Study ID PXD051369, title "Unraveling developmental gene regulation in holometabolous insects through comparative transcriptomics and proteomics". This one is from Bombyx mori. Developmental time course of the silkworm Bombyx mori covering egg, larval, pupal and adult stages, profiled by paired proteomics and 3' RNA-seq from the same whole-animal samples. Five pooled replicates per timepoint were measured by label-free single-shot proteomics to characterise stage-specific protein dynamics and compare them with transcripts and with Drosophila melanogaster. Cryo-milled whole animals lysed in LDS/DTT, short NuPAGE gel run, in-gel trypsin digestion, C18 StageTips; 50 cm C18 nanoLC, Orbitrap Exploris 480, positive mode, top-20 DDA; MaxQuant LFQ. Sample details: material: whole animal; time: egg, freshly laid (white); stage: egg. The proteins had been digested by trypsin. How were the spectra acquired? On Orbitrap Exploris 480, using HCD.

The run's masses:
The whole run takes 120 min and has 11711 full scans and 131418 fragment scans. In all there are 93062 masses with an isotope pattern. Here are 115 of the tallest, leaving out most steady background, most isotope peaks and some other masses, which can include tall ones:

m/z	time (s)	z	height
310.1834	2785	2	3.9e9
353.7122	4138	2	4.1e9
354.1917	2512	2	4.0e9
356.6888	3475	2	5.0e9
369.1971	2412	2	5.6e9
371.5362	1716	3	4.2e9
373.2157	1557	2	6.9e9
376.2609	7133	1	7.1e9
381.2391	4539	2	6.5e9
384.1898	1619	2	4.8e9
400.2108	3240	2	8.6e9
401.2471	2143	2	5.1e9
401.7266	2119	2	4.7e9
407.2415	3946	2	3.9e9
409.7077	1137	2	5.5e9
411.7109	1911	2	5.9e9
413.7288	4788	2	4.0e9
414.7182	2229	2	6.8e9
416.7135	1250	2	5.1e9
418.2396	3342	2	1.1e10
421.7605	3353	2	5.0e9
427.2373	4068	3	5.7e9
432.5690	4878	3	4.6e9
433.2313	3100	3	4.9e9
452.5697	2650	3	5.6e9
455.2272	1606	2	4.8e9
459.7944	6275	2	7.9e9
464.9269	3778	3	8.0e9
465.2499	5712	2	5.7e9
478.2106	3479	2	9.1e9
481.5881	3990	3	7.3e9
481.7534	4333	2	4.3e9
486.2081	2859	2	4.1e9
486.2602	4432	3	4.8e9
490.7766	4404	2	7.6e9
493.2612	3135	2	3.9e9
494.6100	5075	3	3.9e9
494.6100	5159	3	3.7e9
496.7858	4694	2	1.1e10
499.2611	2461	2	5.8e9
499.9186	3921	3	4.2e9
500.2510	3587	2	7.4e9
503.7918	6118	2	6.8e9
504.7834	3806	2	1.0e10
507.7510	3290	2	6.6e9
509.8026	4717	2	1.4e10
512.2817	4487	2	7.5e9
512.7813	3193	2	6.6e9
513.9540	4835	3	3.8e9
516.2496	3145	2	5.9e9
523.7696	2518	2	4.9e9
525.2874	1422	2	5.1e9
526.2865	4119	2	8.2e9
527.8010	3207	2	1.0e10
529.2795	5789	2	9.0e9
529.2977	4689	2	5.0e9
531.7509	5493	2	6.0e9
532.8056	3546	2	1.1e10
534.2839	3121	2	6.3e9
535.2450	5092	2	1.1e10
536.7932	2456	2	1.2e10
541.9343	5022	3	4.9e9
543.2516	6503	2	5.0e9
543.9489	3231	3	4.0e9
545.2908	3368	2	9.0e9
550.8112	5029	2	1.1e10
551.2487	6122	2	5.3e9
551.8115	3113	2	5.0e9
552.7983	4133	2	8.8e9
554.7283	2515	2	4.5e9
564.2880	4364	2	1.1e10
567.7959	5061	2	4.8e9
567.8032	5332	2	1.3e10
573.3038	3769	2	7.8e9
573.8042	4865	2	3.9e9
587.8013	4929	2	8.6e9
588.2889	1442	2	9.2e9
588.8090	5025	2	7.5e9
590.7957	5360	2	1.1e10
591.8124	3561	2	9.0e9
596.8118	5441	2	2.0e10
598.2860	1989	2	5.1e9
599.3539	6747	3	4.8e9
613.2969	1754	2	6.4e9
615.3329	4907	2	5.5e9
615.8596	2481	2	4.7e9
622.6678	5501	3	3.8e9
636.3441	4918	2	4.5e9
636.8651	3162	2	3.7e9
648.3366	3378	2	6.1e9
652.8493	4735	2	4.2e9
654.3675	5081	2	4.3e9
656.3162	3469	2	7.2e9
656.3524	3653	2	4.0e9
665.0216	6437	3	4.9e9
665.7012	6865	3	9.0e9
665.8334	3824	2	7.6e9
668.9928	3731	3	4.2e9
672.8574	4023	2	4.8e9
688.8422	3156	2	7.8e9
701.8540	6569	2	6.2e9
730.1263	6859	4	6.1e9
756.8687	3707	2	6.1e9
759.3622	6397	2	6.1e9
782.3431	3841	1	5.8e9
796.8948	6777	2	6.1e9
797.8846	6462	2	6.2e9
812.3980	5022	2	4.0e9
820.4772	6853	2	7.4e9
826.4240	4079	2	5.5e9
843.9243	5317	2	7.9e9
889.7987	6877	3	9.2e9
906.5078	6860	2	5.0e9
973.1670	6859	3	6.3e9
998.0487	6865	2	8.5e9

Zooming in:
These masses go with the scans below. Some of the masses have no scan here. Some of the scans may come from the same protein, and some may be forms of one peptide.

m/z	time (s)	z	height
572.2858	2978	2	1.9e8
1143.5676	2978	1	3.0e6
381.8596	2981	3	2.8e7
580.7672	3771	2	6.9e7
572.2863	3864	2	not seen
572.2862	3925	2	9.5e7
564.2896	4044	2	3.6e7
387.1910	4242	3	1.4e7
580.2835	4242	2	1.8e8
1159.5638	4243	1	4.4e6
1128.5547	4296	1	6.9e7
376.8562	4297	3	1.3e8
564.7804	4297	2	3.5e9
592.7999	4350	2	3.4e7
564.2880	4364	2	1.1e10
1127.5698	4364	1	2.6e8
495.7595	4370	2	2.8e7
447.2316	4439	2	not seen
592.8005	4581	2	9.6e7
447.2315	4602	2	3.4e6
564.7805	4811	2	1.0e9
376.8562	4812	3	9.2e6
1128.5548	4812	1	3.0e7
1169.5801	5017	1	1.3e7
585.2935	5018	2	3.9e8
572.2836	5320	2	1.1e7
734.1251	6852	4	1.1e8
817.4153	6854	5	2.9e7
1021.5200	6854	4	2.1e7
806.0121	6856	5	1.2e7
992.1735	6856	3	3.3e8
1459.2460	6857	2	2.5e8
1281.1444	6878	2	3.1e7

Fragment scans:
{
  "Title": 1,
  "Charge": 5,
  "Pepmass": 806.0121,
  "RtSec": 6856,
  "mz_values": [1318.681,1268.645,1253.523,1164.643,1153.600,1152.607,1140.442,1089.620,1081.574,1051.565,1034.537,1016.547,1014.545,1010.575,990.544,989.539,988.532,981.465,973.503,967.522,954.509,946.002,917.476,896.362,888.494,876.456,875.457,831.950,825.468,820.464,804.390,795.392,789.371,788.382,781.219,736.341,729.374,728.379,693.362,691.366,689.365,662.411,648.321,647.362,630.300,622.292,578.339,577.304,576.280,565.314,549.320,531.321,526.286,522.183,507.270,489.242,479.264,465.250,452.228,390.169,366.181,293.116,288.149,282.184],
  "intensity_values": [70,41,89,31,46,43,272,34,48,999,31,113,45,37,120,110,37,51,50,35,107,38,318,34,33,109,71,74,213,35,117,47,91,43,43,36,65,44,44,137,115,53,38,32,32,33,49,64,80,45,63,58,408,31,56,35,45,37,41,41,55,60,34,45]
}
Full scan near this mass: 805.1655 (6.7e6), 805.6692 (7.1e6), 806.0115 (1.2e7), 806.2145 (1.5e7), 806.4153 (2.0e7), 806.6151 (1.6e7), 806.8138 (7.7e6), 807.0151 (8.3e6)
Peptide matches:
1. HPALNDFWKFSNDEIALHDLPAIIDHVLDISGQER - 0.90
Interpreted peaks: 282.184 (internal PAL); 288.149 (b3-H2O+); 366.181 (internal LHD); 465.250 (internal IDHV); 479.264 (internal LHDL); 489.242 (y4+); 576.280 (y5+); 577.304 (y10++); 630.300 (b6-H2O+); 648.321 (b6+); 689.365 (y6+); 691.366 (y12++); 795.392 (b7+); 804.390 (y7+); 831.950 (y15++); 888.494 (y16++); 917.476 (y8+); 946.002 (y17++); 981.465 (b8+); 1014.545 (y18++); 1016.547 (y9+); 1153.600 (y10+); 1268.645 (y11+)

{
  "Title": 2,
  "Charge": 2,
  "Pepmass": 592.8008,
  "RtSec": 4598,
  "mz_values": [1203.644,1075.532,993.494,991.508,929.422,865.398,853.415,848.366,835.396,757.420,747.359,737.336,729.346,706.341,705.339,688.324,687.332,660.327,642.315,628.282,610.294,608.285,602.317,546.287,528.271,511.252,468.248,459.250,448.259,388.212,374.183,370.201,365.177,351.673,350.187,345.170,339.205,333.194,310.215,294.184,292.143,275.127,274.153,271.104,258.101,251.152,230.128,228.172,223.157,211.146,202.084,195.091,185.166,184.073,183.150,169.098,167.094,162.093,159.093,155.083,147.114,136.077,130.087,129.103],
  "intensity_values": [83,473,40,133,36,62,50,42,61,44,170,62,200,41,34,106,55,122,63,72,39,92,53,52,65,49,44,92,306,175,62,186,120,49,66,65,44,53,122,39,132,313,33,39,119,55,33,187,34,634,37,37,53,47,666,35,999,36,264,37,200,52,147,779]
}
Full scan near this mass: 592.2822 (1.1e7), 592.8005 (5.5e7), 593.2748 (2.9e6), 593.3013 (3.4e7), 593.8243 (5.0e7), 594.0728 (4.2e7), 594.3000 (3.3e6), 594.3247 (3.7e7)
Peptide matches:
1. H[Carbamidomethyl]PALNDFWK - 0.45
2. [Carbamidomethyl]-HPALNDFWK - 0.20
3. something else - 0.35
Same sequence; the site is what is uncertain.
Interpreted peaks (top candidate): 129.103 (y1-H2O+); 130.087 (y1-NH3+); 147.114 (y1+); 159.093 (immonium W); 167.094 (a1+); 292.143 (b2+); 333.194 (y2+); 345.170 (b3-H2O+); 511.252 (internal PALND); 687.332 (b6-H2O+); 705.339 (b6+)

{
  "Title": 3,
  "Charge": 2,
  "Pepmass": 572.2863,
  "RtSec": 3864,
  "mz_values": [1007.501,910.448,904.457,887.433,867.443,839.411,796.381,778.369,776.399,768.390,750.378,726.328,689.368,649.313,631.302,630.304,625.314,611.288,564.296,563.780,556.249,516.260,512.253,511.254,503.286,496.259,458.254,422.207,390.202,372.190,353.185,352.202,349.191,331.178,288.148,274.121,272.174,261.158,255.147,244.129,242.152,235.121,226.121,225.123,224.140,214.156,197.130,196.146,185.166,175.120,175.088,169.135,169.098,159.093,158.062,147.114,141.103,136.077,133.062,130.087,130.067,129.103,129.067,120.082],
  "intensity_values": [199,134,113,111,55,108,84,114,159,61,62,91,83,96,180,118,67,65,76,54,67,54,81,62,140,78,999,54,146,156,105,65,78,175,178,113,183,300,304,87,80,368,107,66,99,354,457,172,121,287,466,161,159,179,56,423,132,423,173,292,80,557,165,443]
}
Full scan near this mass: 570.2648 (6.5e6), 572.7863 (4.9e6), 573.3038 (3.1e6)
Peptide matches:
1. HPALNDFW[Oxidation]K - 0.90
Interpreted peaks: 120.082 (immonium F); 129.103 (y1-H2O+); 130.087 (y1-NH3+); 147.114 (y1+); 159.093 (immonium W); 235.121 (b2+); 288.148 (b3-H2O+); 331.178 (y2-H2O+); 349.191 (y2+); 496.259 (y3+); 511.254 (internal PALND); 516.260 (b5-NH3+); 611.288 (y4+); 630.304 (b6-H2O+)

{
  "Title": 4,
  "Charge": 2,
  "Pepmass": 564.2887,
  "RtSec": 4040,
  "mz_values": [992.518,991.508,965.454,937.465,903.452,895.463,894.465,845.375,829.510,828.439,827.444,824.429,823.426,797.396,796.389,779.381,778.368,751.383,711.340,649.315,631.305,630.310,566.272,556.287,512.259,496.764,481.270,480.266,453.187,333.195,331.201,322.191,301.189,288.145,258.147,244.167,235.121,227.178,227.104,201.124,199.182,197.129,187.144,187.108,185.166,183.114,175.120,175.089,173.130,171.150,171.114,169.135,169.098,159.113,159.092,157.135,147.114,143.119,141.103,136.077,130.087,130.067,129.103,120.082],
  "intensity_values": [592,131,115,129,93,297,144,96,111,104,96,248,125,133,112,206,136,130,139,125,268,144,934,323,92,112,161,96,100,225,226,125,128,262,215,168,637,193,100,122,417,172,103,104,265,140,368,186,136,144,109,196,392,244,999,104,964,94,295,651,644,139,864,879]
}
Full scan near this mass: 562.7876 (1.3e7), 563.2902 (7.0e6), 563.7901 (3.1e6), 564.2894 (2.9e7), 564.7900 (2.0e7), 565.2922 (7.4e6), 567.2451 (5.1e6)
Against scan 3, this peptide measures about 16.00 Da lighter. Shared peaks include scan 3's b2+ and y1+. Shifted by that mass: scan 3's y2+ to 333.195, y3+ to 480.266.
Peptide matches:
1. HPALNDFWK - 0.95
Interpreted peaks: 120.082 (immonium F); 129.103 (y1-H2O+); 130.087 (y1-NH3+); 147.114 (y1+); 159.092 (immonium W); 235.121 (b2+); 288.145 (b3-H2O+); 333.195 (y2+); 480.266 (y3+); 630.310 (b6-H2O+)

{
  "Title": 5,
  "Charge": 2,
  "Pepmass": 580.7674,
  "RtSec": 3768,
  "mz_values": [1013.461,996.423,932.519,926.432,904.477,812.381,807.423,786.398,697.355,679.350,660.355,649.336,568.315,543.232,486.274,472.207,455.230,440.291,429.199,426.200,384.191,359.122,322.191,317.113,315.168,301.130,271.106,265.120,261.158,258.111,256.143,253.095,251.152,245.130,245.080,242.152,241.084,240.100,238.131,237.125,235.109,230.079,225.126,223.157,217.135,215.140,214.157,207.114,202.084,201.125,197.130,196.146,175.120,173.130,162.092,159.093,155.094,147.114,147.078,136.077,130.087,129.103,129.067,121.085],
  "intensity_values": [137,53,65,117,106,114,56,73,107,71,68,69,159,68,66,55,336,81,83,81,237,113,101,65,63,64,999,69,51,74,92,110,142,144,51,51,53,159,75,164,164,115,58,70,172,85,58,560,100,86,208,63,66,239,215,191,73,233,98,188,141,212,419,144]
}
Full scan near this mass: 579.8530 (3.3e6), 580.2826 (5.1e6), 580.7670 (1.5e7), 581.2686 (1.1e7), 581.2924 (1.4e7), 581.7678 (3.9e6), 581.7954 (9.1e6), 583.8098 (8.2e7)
Peptide matches:
1. FSNDEIALHD - 0.99
Interpreted peaks: 207.114 (a2+); 235.109 (b2+); 253.095 (y2-H2O+); 271.106 (y2+); 317.113 (internal SND); 322.191 (internal ALH); 359.122 (internal NDE); 384.191 (y3+); 429.199 (internal DEIA); 455.230 (y4+); 472.207 (internal NDEI); 568.315 (y5+); 679.350 (y6-H2O+); 697.355 (y6+); 812.381 (y7+); 926.432 (y8+); 996.423 (y9-NH3+); 1013.461 (y9+)

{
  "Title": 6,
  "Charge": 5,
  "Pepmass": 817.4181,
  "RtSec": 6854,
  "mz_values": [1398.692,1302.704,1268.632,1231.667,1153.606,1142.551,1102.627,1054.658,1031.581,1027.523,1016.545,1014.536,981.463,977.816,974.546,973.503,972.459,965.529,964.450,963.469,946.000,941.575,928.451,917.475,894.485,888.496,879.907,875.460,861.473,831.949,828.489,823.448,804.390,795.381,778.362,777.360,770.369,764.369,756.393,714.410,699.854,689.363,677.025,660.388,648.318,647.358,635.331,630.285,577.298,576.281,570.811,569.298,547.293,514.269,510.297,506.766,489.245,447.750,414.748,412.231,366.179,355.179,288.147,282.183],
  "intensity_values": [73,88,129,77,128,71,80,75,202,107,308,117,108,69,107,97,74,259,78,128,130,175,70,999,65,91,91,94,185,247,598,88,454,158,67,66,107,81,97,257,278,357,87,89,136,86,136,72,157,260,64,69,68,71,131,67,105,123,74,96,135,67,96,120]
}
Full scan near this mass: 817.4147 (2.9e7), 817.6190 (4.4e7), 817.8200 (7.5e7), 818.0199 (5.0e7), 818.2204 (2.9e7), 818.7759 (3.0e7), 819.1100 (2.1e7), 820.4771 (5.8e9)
Peptide matches:
1. HPALNDFWK[Carbamidomethyl]FSNDEIALHDLPAIIDHVLDISGQER - 0.30
2. something else - 0.70
Interpreted peaks: 282.183 (internal PAL); 288.147 (b3-H2O+); 366.179 (internal LHD); 489.245 (y4+); 510.297 (internal PAIID); 576.281 (y5+); 577.298 (y10++); 647.358 (internal PAIIDH); 648.318 (b6+); 689.363 (y6+); 756.393 (y32^5); 778.362 (b7-NH3+); 795.381 (b7+); 804.390 (y7+); 831.949 (y15++); 879.907 (b14++); 888.496 (y16++); 917.475 (y8+); 946.000 (y17++); 964.450 (b8-NH3+); 981.463 (b8+); 1014.536 (y18++); 1016.545 (y9+); 1153.606 (y10+); 1268.632 (y11+)

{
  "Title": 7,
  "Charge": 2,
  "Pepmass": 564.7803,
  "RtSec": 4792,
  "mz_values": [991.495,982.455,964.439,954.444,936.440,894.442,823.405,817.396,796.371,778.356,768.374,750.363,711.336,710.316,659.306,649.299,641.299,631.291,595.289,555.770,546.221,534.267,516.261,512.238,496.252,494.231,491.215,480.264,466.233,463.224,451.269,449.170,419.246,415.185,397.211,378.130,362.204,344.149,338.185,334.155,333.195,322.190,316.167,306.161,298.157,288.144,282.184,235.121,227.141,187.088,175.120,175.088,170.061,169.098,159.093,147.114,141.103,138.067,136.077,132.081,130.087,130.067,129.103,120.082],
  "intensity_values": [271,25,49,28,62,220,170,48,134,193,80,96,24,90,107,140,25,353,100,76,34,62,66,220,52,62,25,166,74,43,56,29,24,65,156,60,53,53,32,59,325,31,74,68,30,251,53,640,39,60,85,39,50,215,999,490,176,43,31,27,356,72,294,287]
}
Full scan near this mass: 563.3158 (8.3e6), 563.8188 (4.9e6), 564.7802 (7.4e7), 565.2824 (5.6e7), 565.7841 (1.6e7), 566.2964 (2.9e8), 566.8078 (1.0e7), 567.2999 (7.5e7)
Compared with scan 4, this peptide measures about 0.98 Da heavier. Shared peaks include scan 4's b2+, y1+, y2+ and y3+.
Peptide matches:
1. HPALN[Deamidated]DFWK - 0.99
Interpreted peaks: 120.082 (immonium F); 129.103 (y1-H2O+); 130.087 (y1-NH3+); 141.103 (internal PA-CO); 147.114 (y1+); 159.093 (immonium W); 169.098 (internal PA); 235.121 (b2+); 282.184 (internal PAL); 306.161 (b3+); 316.167 (y2-NH3+); 333.195 (y2+); 334.155 (internal FW); 344.149 (internal LN[Deamidated]D); 378.130 (internal N[Deamidated]DF); 397.211 (internal PALN[Deamidated]); 415.185 (internal ALN[Deamidated]D); 419.246 (b4+); 480.264 (y3+); 491.215 (internal LN[Deamidated]DF); 496.252 (y8++); 512.238 (internal PALN[Deamidated]D); 516.261 (b5-H2O+); 534.267 (b5+); 555.770 (p-H2O++); 595.289 (y4+); 631.291 (b6-H2O+); 649.299 (b6+); 659.306 (internal PALN[Deamidated]DF); 710.316 (y5+); 768.374 (a7+); 778.356 (b7-H2O+); 796.371 (b7+); 823.405 (y6+); 894.442 (y7+); 964.439 (b8-H2O+); 982.455 (b8+); 991.495 (y8+)

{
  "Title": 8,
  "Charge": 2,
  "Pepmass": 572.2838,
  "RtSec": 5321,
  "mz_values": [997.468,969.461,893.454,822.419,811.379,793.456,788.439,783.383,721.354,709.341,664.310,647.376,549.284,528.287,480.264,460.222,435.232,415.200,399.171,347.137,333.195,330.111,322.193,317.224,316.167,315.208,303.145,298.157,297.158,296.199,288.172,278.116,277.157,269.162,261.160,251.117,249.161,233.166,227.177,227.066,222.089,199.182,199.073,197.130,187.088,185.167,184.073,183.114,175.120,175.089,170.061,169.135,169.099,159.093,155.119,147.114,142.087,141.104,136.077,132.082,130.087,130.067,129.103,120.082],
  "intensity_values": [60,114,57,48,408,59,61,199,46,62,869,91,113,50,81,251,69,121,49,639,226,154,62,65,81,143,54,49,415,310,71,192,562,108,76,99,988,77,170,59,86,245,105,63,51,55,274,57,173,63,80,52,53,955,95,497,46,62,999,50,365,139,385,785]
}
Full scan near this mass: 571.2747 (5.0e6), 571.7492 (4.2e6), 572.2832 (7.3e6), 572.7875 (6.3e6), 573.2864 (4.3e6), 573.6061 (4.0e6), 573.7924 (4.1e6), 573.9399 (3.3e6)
Peptide matches:
1. HP[Oxidation]ALNDFWK - 0.40
2. H[Oxidation]PALNDFWK - 0.35
3. something else - 0.25
Same sequence; the site is what is uncertain.
Interpreted peaks (top candidate): 120.082 (immonium F); 129.103 (y1-H2O+); 130.087 (y1-NH3+); 147.114 (y1+); 159.093 (immonium W); 251.117 (b2+); 316.167 (y2-NH3+); 333.195 (y2+); 435.232 (b4+); 480.264 (y3+); 549.284 (b5+); 664.310 (b6+); 709.341 (y5+); 783.383 (a7+); 811.379 (b7+); 822.419 (y6+); 893.454 (y7+); 969.461 (a8+); 997.468 (b8+)

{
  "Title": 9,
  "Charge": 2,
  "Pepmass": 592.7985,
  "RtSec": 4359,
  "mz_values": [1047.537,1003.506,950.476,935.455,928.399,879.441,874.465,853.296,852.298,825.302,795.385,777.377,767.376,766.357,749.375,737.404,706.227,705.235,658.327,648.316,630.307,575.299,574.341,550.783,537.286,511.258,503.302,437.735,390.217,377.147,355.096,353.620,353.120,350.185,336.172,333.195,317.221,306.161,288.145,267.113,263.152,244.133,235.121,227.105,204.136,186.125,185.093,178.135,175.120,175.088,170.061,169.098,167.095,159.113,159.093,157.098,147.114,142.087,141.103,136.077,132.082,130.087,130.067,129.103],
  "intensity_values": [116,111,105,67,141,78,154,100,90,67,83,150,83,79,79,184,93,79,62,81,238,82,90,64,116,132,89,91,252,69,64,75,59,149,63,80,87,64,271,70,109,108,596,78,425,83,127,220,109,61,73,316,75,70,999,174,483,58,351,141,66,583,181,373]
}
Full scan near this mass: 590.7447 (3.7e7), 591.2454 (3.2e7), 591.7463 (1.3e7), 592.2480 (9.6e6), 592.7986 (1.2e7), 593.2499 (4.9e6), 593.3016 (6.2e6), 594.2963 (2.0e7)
Peptide matches: not identified

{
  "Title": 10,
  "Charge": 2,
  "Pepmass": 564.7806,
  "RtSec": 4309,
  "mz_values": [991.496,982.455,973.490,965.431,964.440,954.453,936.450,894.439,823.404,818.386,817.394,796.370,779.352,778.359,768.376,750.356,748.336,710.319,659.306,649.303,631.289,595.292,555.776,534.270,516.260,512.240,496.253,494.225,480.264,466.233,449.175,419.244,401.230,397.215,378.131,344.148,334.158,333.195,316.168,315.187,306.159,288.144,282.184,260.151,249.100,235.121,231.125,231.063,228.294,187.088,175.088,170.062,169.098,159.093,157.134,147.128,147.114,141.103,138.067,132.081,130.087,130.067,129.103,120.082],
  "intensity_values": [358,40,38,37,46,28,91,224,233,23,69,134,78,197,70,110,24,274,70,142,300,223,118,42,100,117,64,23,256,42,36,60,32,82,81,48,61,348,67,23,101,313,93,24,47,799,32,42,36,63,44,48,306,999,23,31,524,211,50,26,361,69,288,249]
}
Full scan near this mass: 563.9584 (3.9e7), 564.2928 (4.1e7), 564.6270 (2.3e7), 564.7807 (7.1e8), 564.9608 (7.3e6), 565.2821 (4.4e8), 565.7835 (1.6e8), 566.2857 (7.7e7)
The same precursor as scan 7, but 8 min earlier. The peaks in common include scan 7's y2+, y3+, y4+, y5+, y6+, y7+, y8+ and y8++.
Peptide matches:
1. HPALN[Deamidated]DFWK - 0.99
Interpreted peaks: 120.082 (immonium F); 129.103 (y1-H2O+); 130.087 (y1-NH3+); 141.103 (internal PA-CO); 147.114 (y1+); 159.093 (immonium W); 169.098 (internal PA); 231.063 (internal N[Deamidated]D); 235.121 (b2+); 282.184 (internal PAL); 288.144 (b3-H2O+); 306.159 (b3+); 315.187 (y2-H2O+); 316.168 (y2-NH3+); 333.195 (y2+); 334.158 (internal FW); 344.148 (internal LN[Deamidated]D); 378.131 (internal N[Deamidated]DF); 401.230 (b4-H2O+); 419.244 (b4+); 480.264 (y3+); 496.253 (y8++); 512.240 (internal PALN[Deamidated]D); 516.260 (b5-H2O+); 534.270 (b5+); 555.776 (p-H2O++); 595.292 (y4+); 631.289 (b6-H2O+); 649.303 (b6+); 659.306 (internal PALN[Deamidated]DF); 710.319 (y5+); 768.376 (a7+); 778.359 (b7-H2O+); 796.370 (b7+); 823.404 (y6+); 894.439 (y7+); 954.453 (a8+); 964.440 (b8-H2O+); 965.431 (b8-NH3+); 973.490 (y8-H2O+); 982.455 (b8+); 991.496 (y8+)

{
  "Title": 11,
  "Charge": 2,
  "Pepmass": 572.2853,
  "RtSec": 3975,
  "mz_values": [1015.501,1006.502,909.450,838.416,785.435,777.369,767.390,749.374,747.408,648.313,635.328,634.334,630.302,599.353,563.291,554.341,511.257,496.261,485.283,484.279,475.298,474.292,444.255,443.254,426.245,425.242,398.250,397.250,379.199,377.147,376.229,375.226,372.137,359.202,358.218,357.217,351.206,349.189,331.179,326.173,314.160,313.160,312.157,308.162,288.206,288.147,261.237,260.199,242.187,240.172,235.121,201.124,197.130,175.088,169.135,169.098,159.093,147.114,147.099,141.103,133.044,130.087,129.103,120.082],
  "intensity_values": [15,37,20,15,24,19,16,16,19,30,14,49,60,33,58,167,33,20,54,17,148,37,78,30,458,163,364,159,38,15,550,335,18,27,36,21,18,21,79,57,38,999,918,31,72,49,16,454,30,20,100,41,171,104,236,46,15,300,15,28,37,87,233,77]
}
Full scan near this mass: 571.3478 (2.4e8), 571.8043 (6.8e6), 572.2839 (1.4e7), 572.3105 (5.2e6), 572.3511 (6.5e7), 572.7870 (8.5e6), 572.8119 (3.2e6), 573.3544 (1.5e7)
Peptide matches:
1. HPALNDFW[Oxidation]K - 0.40
2. something else - 0.60
Interpreted peaks: 120.082 (immonium F); 129.103 (y1-H2O+); 130.087 (y1-NH3+); 147.114 (y1+); 159.093 (immonium W); 235.121 (b2+); 288.147 (b3-H2O+); 331.179 (y2-H2O+); 349.189 (y2+); 496.261 (y3+); 630.302 (b6-H2O+); 648.313 (b6+); 777.369 (b7-H2O+); 838.416 (y6+); 909.450 (y7+); 1006.502 (y8+)

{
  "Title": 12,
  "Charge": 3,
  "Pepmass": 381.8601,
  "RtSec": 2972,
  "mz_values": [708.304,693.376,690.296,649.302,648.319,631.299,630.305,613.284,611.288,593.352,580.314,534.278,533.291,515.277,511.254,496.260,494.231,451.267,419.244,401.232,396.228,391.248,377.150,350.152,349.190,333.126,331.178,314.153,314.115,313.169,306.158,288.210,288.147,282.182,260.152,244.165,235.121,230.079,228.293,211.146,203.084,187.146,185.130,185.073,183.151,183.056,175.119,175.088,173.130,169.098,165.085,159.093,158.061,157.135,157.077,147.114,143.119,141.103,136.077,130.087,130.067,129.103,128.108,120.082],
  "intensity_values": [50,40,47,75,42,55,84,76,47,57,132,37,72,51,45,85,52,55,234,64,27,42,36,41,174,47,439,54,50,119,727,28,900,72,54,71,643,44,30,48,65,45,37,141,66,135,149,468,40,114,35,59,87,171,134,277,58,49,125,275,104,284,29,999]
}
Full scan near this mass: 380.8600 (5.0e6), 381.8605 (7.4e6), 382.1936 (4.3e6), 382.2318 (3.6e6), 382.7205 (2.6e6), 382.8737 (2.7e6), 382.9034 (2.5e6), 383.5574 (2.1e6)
Same neutral mass as scan 3, at another charge, but 15 min earlier. Shared peaks include scan 3's b2+, y1+, y2+, y3+ and y4+.
Peptide matches:
1. HPALNDFW[Oxidation]K - 0.90
Interpreted peaks: 120.082 (immonium F); 129.103 (y1-H2O+); 130.087 (y1-NH3+); 141.103 (internal PA-CO); 147.114 (y1+); 157.135 (internal AL-CO); 159.093 (immonium W); 169.098 (internal PA); 185.130 (internal AL); 230.079 (internal ND); 235.121 (b2+); 282.182 (internal PAL); 288.147 (b3-H2O+); 306.158 (b3+); 331.178 (y2-H2O+); 349.190 (y2+); 350.152 (internal FW[Oxidation]); 377.150 (internal NDF); 391.248 (a4+); 396.228 (internal PALN); 401.232 (b4-H2O+); 419.244 (b4+); 496.260 (y3+); 511.254 (internal PALND); 515.277 (b5-H2O+); 533.291 (b5+); 611.288 (y4+); 630.305 (b6-H2O+); 648.319 (b6+); 708.304 (y5-NH3+)

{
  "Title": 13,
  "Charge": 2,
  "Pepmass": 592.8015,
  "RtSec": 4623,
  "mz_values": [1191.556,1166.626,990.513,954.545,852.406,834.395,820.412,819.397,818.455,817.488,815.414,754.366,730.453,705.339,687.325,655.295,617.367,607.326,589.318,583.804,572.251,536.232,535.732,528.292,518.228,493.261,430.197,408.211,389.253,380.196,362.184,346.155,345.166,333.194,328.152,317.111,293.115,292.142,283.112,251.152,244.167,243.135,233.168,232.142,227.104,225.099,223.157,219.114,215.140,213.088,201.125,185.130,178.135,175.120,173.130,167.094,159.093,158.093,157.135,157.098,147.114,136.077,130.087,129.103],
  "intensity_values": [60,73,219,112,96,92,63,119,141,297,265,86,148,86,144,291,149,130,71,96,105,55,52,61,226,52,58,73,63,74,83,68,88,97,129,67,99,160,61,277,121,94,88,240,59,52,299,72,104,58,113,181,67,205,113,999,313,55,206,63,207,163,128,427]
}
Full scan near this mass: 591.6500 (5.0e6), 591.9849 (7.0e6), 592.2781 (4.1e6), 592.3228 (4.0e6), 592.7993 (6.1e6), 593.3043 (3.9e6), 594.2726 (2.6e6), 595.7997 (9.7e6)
Against scan 4, this peptide measures about 57.03 Da heavier. Shared peaks include that scan's y1+ and y2+. Moved by the same mass: scan 4's b2+ to 292.142.
Peptide matches:
1. H[Carbamidomethyl]PALNDFWK - 0.80
2. [Carbamidomethyl]-HPALNDFWK - 0.10
Same sequence; the site is what is uncertain.
Interpreted peaks (top candidate): 129.103 (y1-H2O+); 130.087 (y1-NH3+); 147.114 (y1+); 159.093 (immonium W); 167.094 (a1+); 292.142 (b2+); 333.194 (y2+); 345.166 (b3-H2O+); 687.325 (b6-H2O+); 705.339 (b6+); 834.395 (b7-H2O+); 852.406 (b7+); 990.513 (y8+)

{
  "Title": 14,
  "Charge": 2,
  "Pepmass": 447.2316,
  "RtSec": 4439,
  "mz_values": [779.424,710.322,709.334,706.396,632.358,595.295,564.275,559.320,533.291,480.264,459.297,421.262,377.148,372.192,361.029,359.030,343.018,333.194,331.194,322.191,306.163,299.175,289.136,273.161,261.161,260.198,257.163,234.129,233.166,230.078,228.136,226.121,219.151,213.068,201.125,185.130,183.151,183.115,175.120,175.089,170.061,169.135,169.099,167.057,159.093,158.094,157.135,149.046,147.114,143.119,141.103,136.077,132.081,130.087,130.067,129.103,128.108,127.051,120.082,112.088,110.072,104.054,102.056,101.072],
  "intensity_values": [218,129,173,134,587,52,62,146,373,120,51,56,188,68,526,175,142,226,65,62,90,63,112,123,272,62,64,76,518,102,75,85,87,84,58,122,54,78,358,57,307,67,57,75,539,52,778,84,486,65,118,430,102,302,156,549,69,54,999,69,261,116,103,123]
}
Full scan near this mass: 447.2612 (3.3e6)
Relative to scan 4, this peptide measures about 234.11 Da lighter. Recurring here: that scan's y1+, y2+ and y3+.
Peptide matches:
1. ALNDFWK - 0.98
Interpreted peaks: 120.082 (immonium F); 129.103 (y1-H2O+); 130.087 (y1-NH3+); 147.114 (y1+); 157.135 (a2+); 159.093 (immonium W); 185.130 (b2+); 299.175 (b3+); 333.194 (y2+); 377.148 (internal NDF); 480.264 (y3+); 595.295 (y4+); 709.334 (y5+)

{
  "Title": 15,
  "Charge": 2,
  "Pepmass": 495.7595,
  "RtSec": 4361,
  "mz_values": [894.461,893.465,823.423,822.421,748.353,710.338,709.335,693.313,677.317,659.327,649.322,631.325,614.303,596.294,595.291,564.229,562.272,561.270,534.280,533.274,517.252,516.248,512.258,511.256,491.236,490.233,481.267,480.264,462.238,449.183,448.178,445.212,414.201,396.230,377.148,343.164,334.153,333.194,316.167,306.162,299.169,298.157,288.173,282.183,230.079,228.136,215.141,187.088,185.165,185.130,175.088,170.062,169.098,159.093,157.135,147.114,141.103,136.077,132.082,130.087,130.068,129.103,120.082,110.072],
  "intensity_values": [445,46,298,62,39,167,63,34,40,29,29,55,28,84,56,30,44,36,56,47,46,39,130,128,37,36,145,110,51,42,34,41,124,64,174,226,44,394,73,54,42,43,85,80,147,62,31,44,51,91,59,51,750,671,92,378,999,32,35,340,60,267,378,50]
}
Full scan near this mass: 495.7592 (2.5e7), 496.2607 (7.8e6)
Against scan 14, the neutral mass is about 97.06 Da heavier. The peaks in common include scan 14's y1+, y2+, y3+, y4+ and y5+. Shifted by that mass: scan 14's b2+ to 282.183 (b3+ here), b3+ to 396.230 (b4+ here).
Peptide matches:
1. PALNDFWK - 0.99
Interpreted peaks: 120.082 (immonium F); 129.103 (y1-H2O+); 130.087 (y1-NH3+); 141.103 (a2+); 147.114 (y1+); 157.135 (internal AL-CO); 159.093 (immonium W); 169.098 (b2+); 185.130 (internal AL); 228.136 (internal LN); 230.079 (internal ND); 282.183 (b3+); 316.167 (y2-NH3+); 333.194 (y2+); 343.164 (internal LND); 377.148 (internal NDF); 396.230 (b4+); 414.201 (internal ALND); 449.183 (internal DFW); 480.264 (y3+); 490.233 (internal LNDF); 511.256 (b5+); 595.291 (y4+); 709.335 (y5+); 822.421 (y6+); 893.465 (y7+)

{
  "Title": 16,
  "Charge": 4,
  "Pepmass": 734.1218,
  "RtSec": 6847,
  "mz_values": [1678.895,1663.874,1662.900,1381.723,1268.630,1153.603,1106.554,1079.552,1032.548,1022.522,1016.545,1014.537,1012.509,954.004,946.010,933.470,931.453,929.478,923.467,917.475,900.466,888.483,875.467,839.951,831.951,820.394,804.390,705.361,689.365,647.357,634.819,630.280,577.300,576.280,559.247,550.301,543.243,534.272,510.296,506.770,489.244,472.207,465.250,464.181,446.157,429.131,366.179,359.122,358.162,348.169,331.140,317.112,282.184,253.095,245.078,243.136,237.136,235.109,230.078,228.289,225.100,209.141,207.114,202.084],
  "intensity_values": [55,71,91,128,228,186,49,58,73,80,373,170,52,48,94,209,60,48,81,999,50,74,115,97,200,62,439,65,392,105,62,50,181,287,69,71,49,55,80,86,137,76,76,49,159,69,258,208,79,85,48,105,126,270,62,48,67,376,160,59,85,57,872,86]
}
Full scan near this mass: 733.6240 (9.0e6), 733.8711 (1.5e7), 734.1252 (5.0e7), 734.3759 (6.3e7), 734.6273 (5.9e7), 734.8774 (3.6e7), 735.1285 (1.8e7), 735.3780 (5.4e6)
Peptide matches:
1. FSNDEIALH[Oxidation]DLPAIIDHVLDISGQER - 0.45
2. something else - 0.55
Interpreted peaks: 202.084 (internal SN); 207.114 (a2+); 209.141 (internal HV-CO); 225.100 (internal DH-CO); 230.078 (internal ND); 235.109 (b2+); 237.136 (internal HV); 243.136 (internal EI); 245.078 (internal DE); 253.095 (internal DH); 282.184 (internal LPA); 317.112 (internal SND); 331.140 (b3-H2O+); 358.162 (internal DEI); 359.122 (internal NDE); 366.179 (internal IDH); 446.157 (internal SNDE); 464.181 (b4+); 465.250 (internal IDHV); 472.207 (internal NDEI); 489.244 (y4+); 510.296 (internal PAIID); 559.247 (y5-NH3+); 576.280 (y5+); 577.300 (y10++); 634.819 (y11++); 647.357 (internal PAIIDH); 689.365 (y6+); 804.390 (y7+); 831.951 (y15++); 888.483 (y16++); 900.466 (y24+++); 917.475 (y8+); 929.478 (y25+++); 946.010 (y17++); 1016.545 (y9+); 1022.522 (y18++); 1153.603 (y10+); 1268.630 (y11+); 1381.723 (y12+); 1662.900 (y15+)

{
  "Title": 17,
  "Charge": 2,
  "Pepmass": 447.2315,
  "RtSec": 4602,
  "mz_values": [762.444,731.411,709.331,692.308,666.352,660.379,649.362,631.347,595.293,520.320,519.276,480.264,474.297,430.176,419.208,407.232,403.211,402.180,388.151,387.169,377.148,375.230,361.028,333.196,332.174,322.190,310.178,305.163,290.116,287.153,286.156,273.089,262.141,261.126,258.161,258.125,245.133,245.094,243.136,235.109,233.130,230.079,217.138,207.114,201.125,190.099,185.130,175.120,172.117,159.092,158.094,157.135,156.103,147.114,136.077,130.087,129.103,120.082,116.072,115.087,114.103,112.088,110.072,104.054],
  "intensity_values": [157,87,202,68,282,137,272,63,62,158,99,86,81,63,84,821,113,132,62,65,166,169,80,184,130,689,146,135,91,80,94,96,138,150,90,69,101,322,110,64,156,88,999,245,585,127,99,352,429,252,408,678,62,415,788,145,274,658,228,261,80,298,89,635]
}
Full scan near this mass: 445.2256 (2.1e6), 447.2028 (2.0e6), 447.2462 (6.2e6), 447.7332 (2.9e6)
The same precursor as scan 14, but 3 min later. Shared peaks include scan 14's b2+, y1+, y2+, y3+, y4+ and y5+.
Peptide matches:
1. ALNDFWK - 0.85
2. something else - 0.15
Interpreted peaks: 120.082 (immonium F); 129.103 (y1-H2O+); 130.087 (y1-NH3+); 147.114 (y1+); 157.135 (a2+); 159.092 (immonium W); 185.130 (b2+); 333.196 (y2+); 480.264 (y3+); 595.293 (y4+); 692.308 (y5-NH3+); 709.331 (y5+)

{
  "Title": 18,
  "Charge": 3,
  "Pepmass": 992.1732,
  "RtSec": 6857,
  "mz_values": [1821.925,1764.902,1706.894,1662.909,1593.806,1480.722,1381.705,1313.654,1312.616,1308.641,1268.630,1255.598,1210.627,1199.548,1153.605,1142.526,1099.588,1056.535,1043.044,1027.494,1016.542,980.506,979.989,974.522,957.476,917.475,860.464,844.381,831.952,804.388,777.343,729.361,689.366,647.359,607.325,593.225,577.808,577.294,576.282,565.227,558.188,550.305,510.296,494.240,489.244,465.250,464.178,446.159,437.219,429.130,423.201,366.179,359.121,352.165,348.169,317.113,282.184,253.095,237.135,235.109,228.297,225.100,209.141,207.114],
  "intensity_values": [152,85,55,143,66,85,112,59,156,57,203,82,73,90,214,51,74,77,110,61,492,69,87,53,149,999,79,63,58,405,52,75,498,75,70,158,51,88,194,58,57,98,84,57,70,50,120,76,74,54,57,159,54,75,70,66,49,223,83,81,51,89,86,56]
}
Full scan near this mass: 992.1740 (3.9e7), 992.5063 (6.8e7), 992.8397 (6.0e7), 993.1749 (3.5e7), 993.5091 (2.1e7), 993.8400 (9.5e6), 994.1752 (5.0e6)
Relative to scan 1, the neutral mass is about 1051.53 Da lighter. Recurring here: scan 1's y6+, y7+, y8+, y9+, y10+, y10++, y11+ and y15++.
Peptide matches:
1. FSNDEIALHD[Carbamidomethyl]LPAIIDHVLDISGQER - 0.65
2. FSNDEIALH[Carbamidomethyl]DLPAIIDHVLDISGQER - 0.10
3. something else - 0.25
Same sequence; the site is what is uncertain.
Interpreted peaks (top candidate): 207.114 (a2+); 209.141 (internal HV-CO); 225.100 (internal DH-CO); 235.109 (b2+); 237.135 (internal HV); 253.095 (internal DH); 282.184 (internal LPA); 317.113 (internal SND); 352.165 (internal DHV); 359.121 (internal NDE); 366.179 (internal IDH); 423.201 (internal LHD[Carbamidomethyl]); 464.178 (b4+); 465.250 (internal IDHV); 489.244 (y4+); 494.240 (internal ALHD[Carbamidomethyl]); 510.296 (internal PAIID); 565.227 (a5+); 576.282 (y5+); 577.294 (y10++); 593.225 (b5+); 647.359 (internal PAIIDH); 689.366 (y6+); 777.343 (b7+); 804.388 (y7+); 831.952 (y15++); 917.475 (y8+); 974.522 (y17++); 979.989 (b17++); 1016.542 (y9+); 1027.494 (b9+); 1043.044 (y18++); 1099.588 (y19++); 1153.605 (y10+); 1199.548 (b10+); 1268.630 (y11+); 1312.616 (b11+); 1381.705 (y12+); 1480.722 (b13+); 1593.806 (b14+); 1662.909 (y15+); 1706.894 (b15+); 1821.925 (b16+)

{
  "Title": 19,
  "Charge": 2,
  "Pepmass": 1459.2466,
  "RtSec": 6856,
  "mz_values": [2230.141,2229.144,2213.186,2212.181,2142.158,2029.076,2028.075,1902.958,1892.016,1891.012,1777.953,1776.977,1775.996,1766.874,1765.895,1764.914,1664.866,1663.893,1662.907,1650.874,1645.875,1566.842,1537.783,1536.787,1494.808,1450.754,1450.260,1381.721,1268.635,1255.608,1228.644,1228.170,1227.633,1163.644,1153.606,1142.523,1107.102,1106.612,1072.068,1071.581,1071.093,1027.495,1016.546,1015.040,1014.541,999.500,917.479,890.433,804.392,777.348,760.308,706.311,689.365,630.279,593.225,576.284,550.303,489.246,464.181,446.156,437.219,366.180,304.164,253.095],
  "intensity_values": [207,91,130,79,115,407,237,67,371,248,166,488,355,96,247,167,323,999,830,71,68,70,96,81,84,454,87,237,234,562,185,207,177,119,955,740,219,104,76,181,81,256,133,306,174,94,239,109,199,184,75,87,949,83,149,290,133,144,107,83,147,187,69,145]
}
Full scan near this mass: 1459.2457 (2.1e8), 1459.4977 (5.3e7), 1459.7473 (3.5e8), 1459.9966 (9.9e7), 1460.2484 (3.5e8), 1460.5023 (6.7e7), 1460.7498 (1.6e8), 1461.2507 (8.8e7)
Relative to scan 1, this peptide measures about 1108.55 Da lighter. Recurring here: scan 1's y5+, y6+, y7+, y8+, y9+, y10+, y11+ and y18++.
Peptide matches:
1. FSNDEIALHDLPAIIDHVLDISGQER - 0.99
Interpreted peaks: 253.095 (internal HD); 304.164 (y2+); 366.180 (internal LHD); 437.219 (internal ALHD); 446.156 (internal SNDE); 464.181 (b4+); 489.246 (y4+); 576.284 (y5+); 593.225 (b5+); 689.365 (y6+); 706.311 (b6+); 777.348 (b7+); 804.392 (y7+); 890.433 (b8+); 917.479 (y8+); 999.500 (a9+); 1014.541 (y18++); 1015.040 (y18++ isotope); 1016.546 (y9+); 1027.495 (b9+); 1142.523 (b10+); 1153.606 (y10+); 1255.608 (b11+); 1268.635 (y11+); 1381.721 (y12+); 1450.260 (p-H2O++); 1494.808 (y13+); 1536.787 (b14+); 1537.783 (b14+ isotope); 1645.875 (y15-NH3+); 1662.907 (y15+); 1764.914 (b16+); 1775.996 (y16+); 1891.012 (y17+); 1892.016 (y17+ isotope); 2028.075 (y18+); 2029.076 (y18+ isotope); 2212.181 (y20+); 2213.186 (y20+ isotope); 2229.144 (b20+); 2230.141 (b20+ isotope)

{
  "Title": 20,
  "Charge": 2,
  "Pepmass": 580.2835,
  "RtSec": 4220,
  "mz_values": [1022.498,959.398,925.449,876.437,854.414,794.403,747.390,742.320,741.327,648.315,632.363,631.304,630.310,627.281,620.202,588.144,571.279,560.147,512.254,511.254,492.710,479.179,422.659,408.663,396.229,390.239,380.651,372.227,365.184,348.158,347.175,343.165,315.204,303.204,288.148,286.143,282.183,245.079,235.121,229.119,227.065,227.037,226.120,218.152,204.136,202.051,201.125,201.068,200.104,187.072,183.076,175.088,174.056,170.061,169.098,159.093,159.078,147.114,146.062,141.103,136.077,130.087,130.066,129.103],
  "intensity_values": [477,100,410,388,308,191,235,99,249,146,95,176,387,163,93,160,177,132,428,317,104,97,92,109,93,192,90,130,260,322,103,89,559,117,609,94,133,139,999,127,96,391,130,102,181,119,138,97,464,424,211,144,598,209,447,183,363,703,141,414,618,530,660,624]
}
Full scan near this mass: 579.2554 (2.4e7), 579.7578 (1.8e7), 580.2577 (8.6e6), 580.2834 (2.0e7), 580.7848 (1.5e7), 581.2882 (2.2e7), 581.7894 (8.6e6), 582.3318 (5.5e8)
Against scan 4, this peptide measures about 31.99 Da heavier. Shared peaks include scan 4's b2+ and y1+. Moved by the same mass: that scan's y2+ to 365.184, y3+ to 512.254.
Peptide matches:
1. HPALNDFW[Dioxidation]K - 0.90
Interpreted peaks: 129.103 (y1-H2O+); 130.087 (y1-NH3+); 147.114 (y1+); 159.093 (immonium W); 235.121 (b2+); 282.183 (internal PAL); 288.148 (b3-H2O+); 343.165 (internal LND); 347.175 (y2-H2O+); 348.158 (y2-NH3+); 365.184 (y2+); 396.229 (internal PALN); 511.254 (internal PALND); 512.254 (y3+); 571.279 (p-H2O++); 627.281 (y4+); 630.310 (b6-H2O+); 648.315 (b6+); 741.327 (y5+); 854.414 (y6+); 925.449 (y7+); 1022.498 (y8+)

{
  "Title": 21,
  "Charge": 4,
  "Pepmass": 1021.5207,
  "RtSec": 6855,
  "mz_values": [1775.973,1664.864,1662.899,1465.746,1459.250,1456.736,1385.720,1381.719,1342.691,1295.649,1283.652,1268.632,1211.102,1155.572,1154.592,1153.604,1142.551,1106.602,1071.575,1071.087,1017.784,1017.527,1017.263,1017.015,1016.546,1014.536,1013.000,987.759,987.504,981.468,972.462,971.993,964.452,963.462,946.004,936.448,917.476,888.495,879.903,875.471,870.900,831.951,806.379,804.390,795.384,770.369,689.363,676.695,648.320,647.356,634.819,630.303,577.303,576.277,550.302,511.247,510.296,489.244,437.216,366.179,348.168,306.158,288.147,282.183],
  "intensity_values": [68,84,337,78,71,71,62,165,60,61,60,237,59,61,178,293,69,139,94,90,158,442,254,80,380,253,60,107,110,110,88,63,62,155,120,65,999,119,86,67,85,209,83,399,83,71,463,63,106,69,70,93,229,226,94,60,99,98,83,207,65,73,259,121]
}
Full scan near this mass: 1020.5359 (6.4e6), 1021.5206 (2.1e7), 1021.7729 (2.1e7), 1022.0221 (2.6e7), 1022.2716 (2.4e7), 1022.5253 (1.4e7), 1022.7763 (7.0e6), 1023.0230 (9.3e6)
Against scan 1, this peptide measures about 57.03 Da heavier. Recurring here: that scan's y9+, y10+, y10++, y11+, y15++, y16++, y17++ and y18++.
Peptide matches:
1. HPALNDFWK[Carbamidomethyl]FSNDEIALHDLPAIIDHVLDISGQER - 0.90
Interpreted peaks: 282.183 (internal PAL); 288.147 (b3-H2O+); 306.158 (b3+); 366.179 (internal LHD); 437.216 (internal ALHD); 489.244 (y4+); 510.296 (internal PAIID); 576.277 (y5+); 577.303 (y10++); 630.303 (b6-H2O+); 634.819 (y11++); 647.356 (internal PAIIDH); 648.320 (b6+); 676.695 (y18+++); 689.363 (y6+); 795.384 (b7+); 804.390 (y7+); 806.379 (b13-H2O++); 831.951 (y15++); 870.900 (b14-H2O++); 879.903 (b14++); 888.495 (y16++); 917.476 (y8+); 936.448 (b15++); 946.004 (y17++); 963.462 (b8-H2O+); 981.468 (b8+); 1014.536 (y18++); 1016.546 (y9+); 1017.015 (p-H2O++++); 1017.263 (p-NH3++++); 1071.087 (y19++); 1106.602 (y20++); 1153.604 (y10+); 1211.102 (b20++); 1268.632 (y11+); 1283.652 (y33+++); 1295.649 (b10-H2O+); 1381.719 (y12+); 1385.720 (y25++); 1456.736 (b25-H2O++); 1459.250 (y26++); 1465.746 (b25++); 1662.899 (y15+); 1775.973 (y16+)

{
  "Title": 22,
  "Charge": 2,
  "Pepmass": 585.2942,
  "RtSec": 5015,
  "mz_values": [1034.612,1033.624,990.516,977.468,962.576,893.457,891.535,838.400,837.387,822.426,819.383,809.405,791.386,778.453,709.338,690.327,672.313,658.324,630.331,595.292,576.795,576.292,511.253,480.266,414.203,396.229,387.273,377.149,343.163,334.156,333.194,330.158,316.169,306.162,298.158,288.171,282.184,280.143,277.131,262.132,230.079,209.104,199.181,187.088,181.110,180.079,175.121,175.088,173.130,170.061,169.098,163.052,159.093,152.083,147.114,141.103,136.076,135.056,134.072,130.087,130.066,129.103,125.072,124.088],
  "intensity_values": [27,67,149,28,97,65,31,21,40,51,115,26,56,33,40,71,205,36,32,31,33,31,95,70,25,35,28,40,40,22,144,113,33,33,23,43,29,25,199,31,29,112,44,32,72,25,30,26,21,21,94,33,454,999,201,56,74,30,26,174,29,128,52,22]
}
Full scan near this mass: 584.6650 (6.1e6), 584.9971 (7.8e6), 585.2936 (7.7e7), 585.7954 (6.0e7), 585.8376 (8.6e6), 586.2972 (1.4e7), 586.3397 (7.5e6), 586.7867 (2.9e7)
Compared with scan 4, this peptide measures about 42.01 Da heavier. Shared peaks include scan 4's y1+, y2+ and y3+. Shifted by that mass: that scan's b2+ to 277.131.
Peptide matches:
1. [Acetyl]-HPALNDFWK - 0.85
2. something else - 0.15
Interpreted peaks: 129.103 (y1-H2O+); 130.087 (y1-NH3+); 141.103 (internal PA-CO); 147.114 (y1+); 152.083 (a1+); 159.093 (immonium W); 169.098 (internal PA); 180.079 (b1+); 230.079 (internal ND); 277.131 (b2+); 282.184 (internal PAL); 306.162 (internal FW-CO); 316.169 (y2-NH3+); 330.158 (b3-H2O+); 333.194 (y2+); 334.156 (internal FW); 343.163 (internal LND); 377.149 (internal NDF); 396.229 (internal PALN); 414.203 (internal ALND); 480.266 (y3+); 511.253 (internal PALND); 576.292 (p-H2O++); 576.795 (p-H2O++ isotope); 595.292 (y4+); 658.324 (internal PALNDF); 672.313 (b6-H2O+); 690.327 (b6+); 709.338 (y5+); 809.405 (a7+); 819.383 (b7-H2O+); 822.426 (y6+); 837.387 (b7+); 893.457 (y7+); 990.516 (y8+)

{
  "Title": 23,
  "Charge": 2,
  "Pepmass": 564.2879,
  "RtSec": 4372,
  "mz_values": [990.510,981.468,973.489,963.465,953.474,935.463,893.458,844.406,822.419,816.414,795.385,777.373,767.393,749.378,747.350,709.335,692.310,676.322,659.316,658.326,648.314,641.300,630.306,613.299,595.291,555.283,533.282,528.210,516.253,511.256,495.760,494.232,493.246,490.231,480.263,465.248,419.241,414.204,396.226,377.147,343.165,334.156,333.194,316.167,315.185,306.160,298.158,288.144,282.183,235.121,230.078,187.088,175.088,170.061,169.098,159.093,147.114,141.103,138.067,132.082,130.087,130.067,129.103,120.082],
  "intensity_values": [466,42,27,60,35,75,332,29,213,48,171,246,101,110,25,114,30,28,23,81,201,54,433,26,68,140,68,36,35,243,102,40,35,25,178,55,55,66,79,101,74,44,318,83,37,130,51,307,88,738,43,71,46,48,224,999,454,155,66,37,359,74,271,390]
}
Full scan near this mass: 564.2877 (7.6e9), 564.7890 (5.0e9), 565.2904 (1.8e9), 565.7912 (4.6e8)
The same precursor as scan 4, but 6 min later. Shared peaks include that scan's b2+, y1+, y2+ and y3+.
Peptide matches:
1. HPALNDFWK - 0.99
Interpreted peaks: 120.082 (immonium F); 129.103 (y1-H2O+); 130.087 (y1-NH3+); 141.103 (internal PA-CO); 147.114 (y1+); 159.093 (immonium W); 169.098 (internal PA); 230.078 (internal ND); 235.121 (b2+); 282.183 (internal PAL); 288.144 (b3-H2O+); 306.160 (b3+); 315.185 (y2-H2O+); 316.167 (y2-NH3+); 333.194 (y2+); 334.156 (internal FW); 343.165 (internal LND); 377.147 (internal NDF); 396.226 (internal PALN); 414.204 (internal ALND); 419.241 (b4+); 480.263 (y3+); 490.231 (internal LNDF); 495.760 (y8++); 511.256 (internal PALND); 533.282 (b5+); 555.283 (p-H2O++); 595.291 (y4+); 630.306 (b6-H2O+); 648.314 (b6+); 658.326 (internal PALNDF); 692.310 (y5-NH3+); 709.335 (y5+); 767.393 (a7+); 777.373 (b7-H2O+); 795.385 (b7+); 822.419 (y6+); 893.458 (y7+); 953.474 (a8+); 973.489 (y8-NH3+); 981.468 (b8+); 990.510 (y8+)

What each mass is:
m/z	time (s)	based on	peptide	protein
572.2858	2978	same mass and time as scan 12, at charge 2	HPALNDFW[Oxidation]K	Egg-specific protein (Q17219)
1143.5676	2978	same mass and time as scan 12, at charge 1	HPALNDFW[Oxidation]K	Egg-specific protein (Q17219)
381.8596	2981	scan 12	HPALNDFW[Oxidation]K	Egg-specific protein (Q17219)
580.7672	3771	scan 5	FSNDEIALHD	Egg-specific protein (Q17219)
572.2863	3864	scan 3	HPALNDFW[Oxidation]K	Egg-specific protein (Q17219)
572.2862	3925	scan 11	HPALNDFW[Oxidation]K (only a guess)	Egg-specific protein (Q17219), if the peptide is right
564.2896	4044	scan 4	HPALNDFWK	Egg-specific protein (Q17219)
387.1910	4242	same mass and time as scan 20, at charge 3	HPALNDFW[Dioxidation]K	Egg-specific protein (Q17219)
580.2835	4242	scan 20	HPALNDFW[Dioxidation]K	Egg-specific protein (Q17219)
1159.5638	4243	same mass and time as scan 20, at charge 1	HPALNDFW[Dioxidation]K	Egg-specific protein (Q17219)
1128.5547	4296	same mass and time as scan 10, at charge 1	HPALN[Deamidated]DFWK	Egg-specific protein (Q17219)
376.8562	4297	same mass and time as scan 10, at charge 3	HPALN[Deamidated]DFWK	Egg-specific protein (Q17219)
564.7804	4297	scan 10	HPALN[Deamidated]DFWK	Egg-specific protein (Q17219)
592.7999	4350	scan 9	no label	-
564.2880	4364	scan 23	HPALNDFWK	Egg-specific protein (Q17219)
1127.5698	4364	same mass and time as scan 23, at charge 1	HPALNDFWK	Egg-specific protein (Q17219)
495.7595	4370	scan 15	PALNDFWK	Egg-specific protein (Q17219)
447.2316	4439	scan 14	ALNDFWK	Egg-specific protein (Q17219)
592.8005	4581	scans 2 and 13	H[Carbamidomethyl]PALNDFWK (site uncertain)	Egg-specific protein (Q17219)
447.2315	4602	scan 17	ALNDFWK	Egg-specific protein (Q17219)
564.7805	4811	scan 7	HPALN[Deamidated]DFWK	Egg-specific protein (Q17219)
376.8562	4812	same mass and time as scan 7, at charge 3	HPALN[Deamidated]DFWK	Egg-specific protein (Q17219)
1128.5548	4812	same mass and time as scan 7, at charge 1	HPALN[Deamidated]DFWK	Egg-specific protein (Q17219)
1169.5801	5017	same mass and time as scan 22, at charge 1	[Acetyl]-HPALNDFWK	Egg-specific protein (Q17219)
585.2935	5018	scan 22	[Acetyl]-HPALNDFWK	Egg-specific protein (Q17219)
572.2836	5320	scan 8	HP[Oxidation]ALNDFWK (only a guess)	Egg-specific protein (Q17219), if the peptide is right
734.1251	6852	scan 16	FSNDEIALH[Oxidation]DLPAIIDHVLDISGQER (only a guess)	Egg-specific protein (Q17219), if the peptide is right
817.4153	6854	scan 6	HPALNDFWK[Carbamidomethyl]FSNDEIALHDLPAIIDHVLDISGQER (only a guess)	Egg-specific protein (Q17219), if the peptide is right
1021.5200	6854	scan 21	HPALNDFWK[Carbamidomethyl]FSNDEIALHDLPAIIDHVLDISGQER	Egg-specific protein (Q17219)
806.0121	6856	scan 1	HPALNDFWKFSNDEIALHDLPAIIDHVLDISGQER	Egg-specific protein (Q17219)
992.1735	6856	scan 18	FSNDEIALHD[Carbamidomethyl]LPAIIDHVLDISGQER (uncertain)	Egg-specific protein (Q17219), if the peptide is right
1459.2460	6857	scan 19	FSNDEIALHDLPAIIDHVLDISGQER	Egg-specific protein (Q17219)
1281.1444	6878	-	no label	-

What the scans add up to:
- Scans 1, 3, 4, 5, 7, 10, 12, 13, 14, 15, 17, 19, 20, 21, 22 and 23: 6 peptides of Egg-specific protein (693022, Q17219). These scans cover residues 287-321 of its 559 residues. Scans 2, 6, 8, 11, 16 and 18 may belong here too.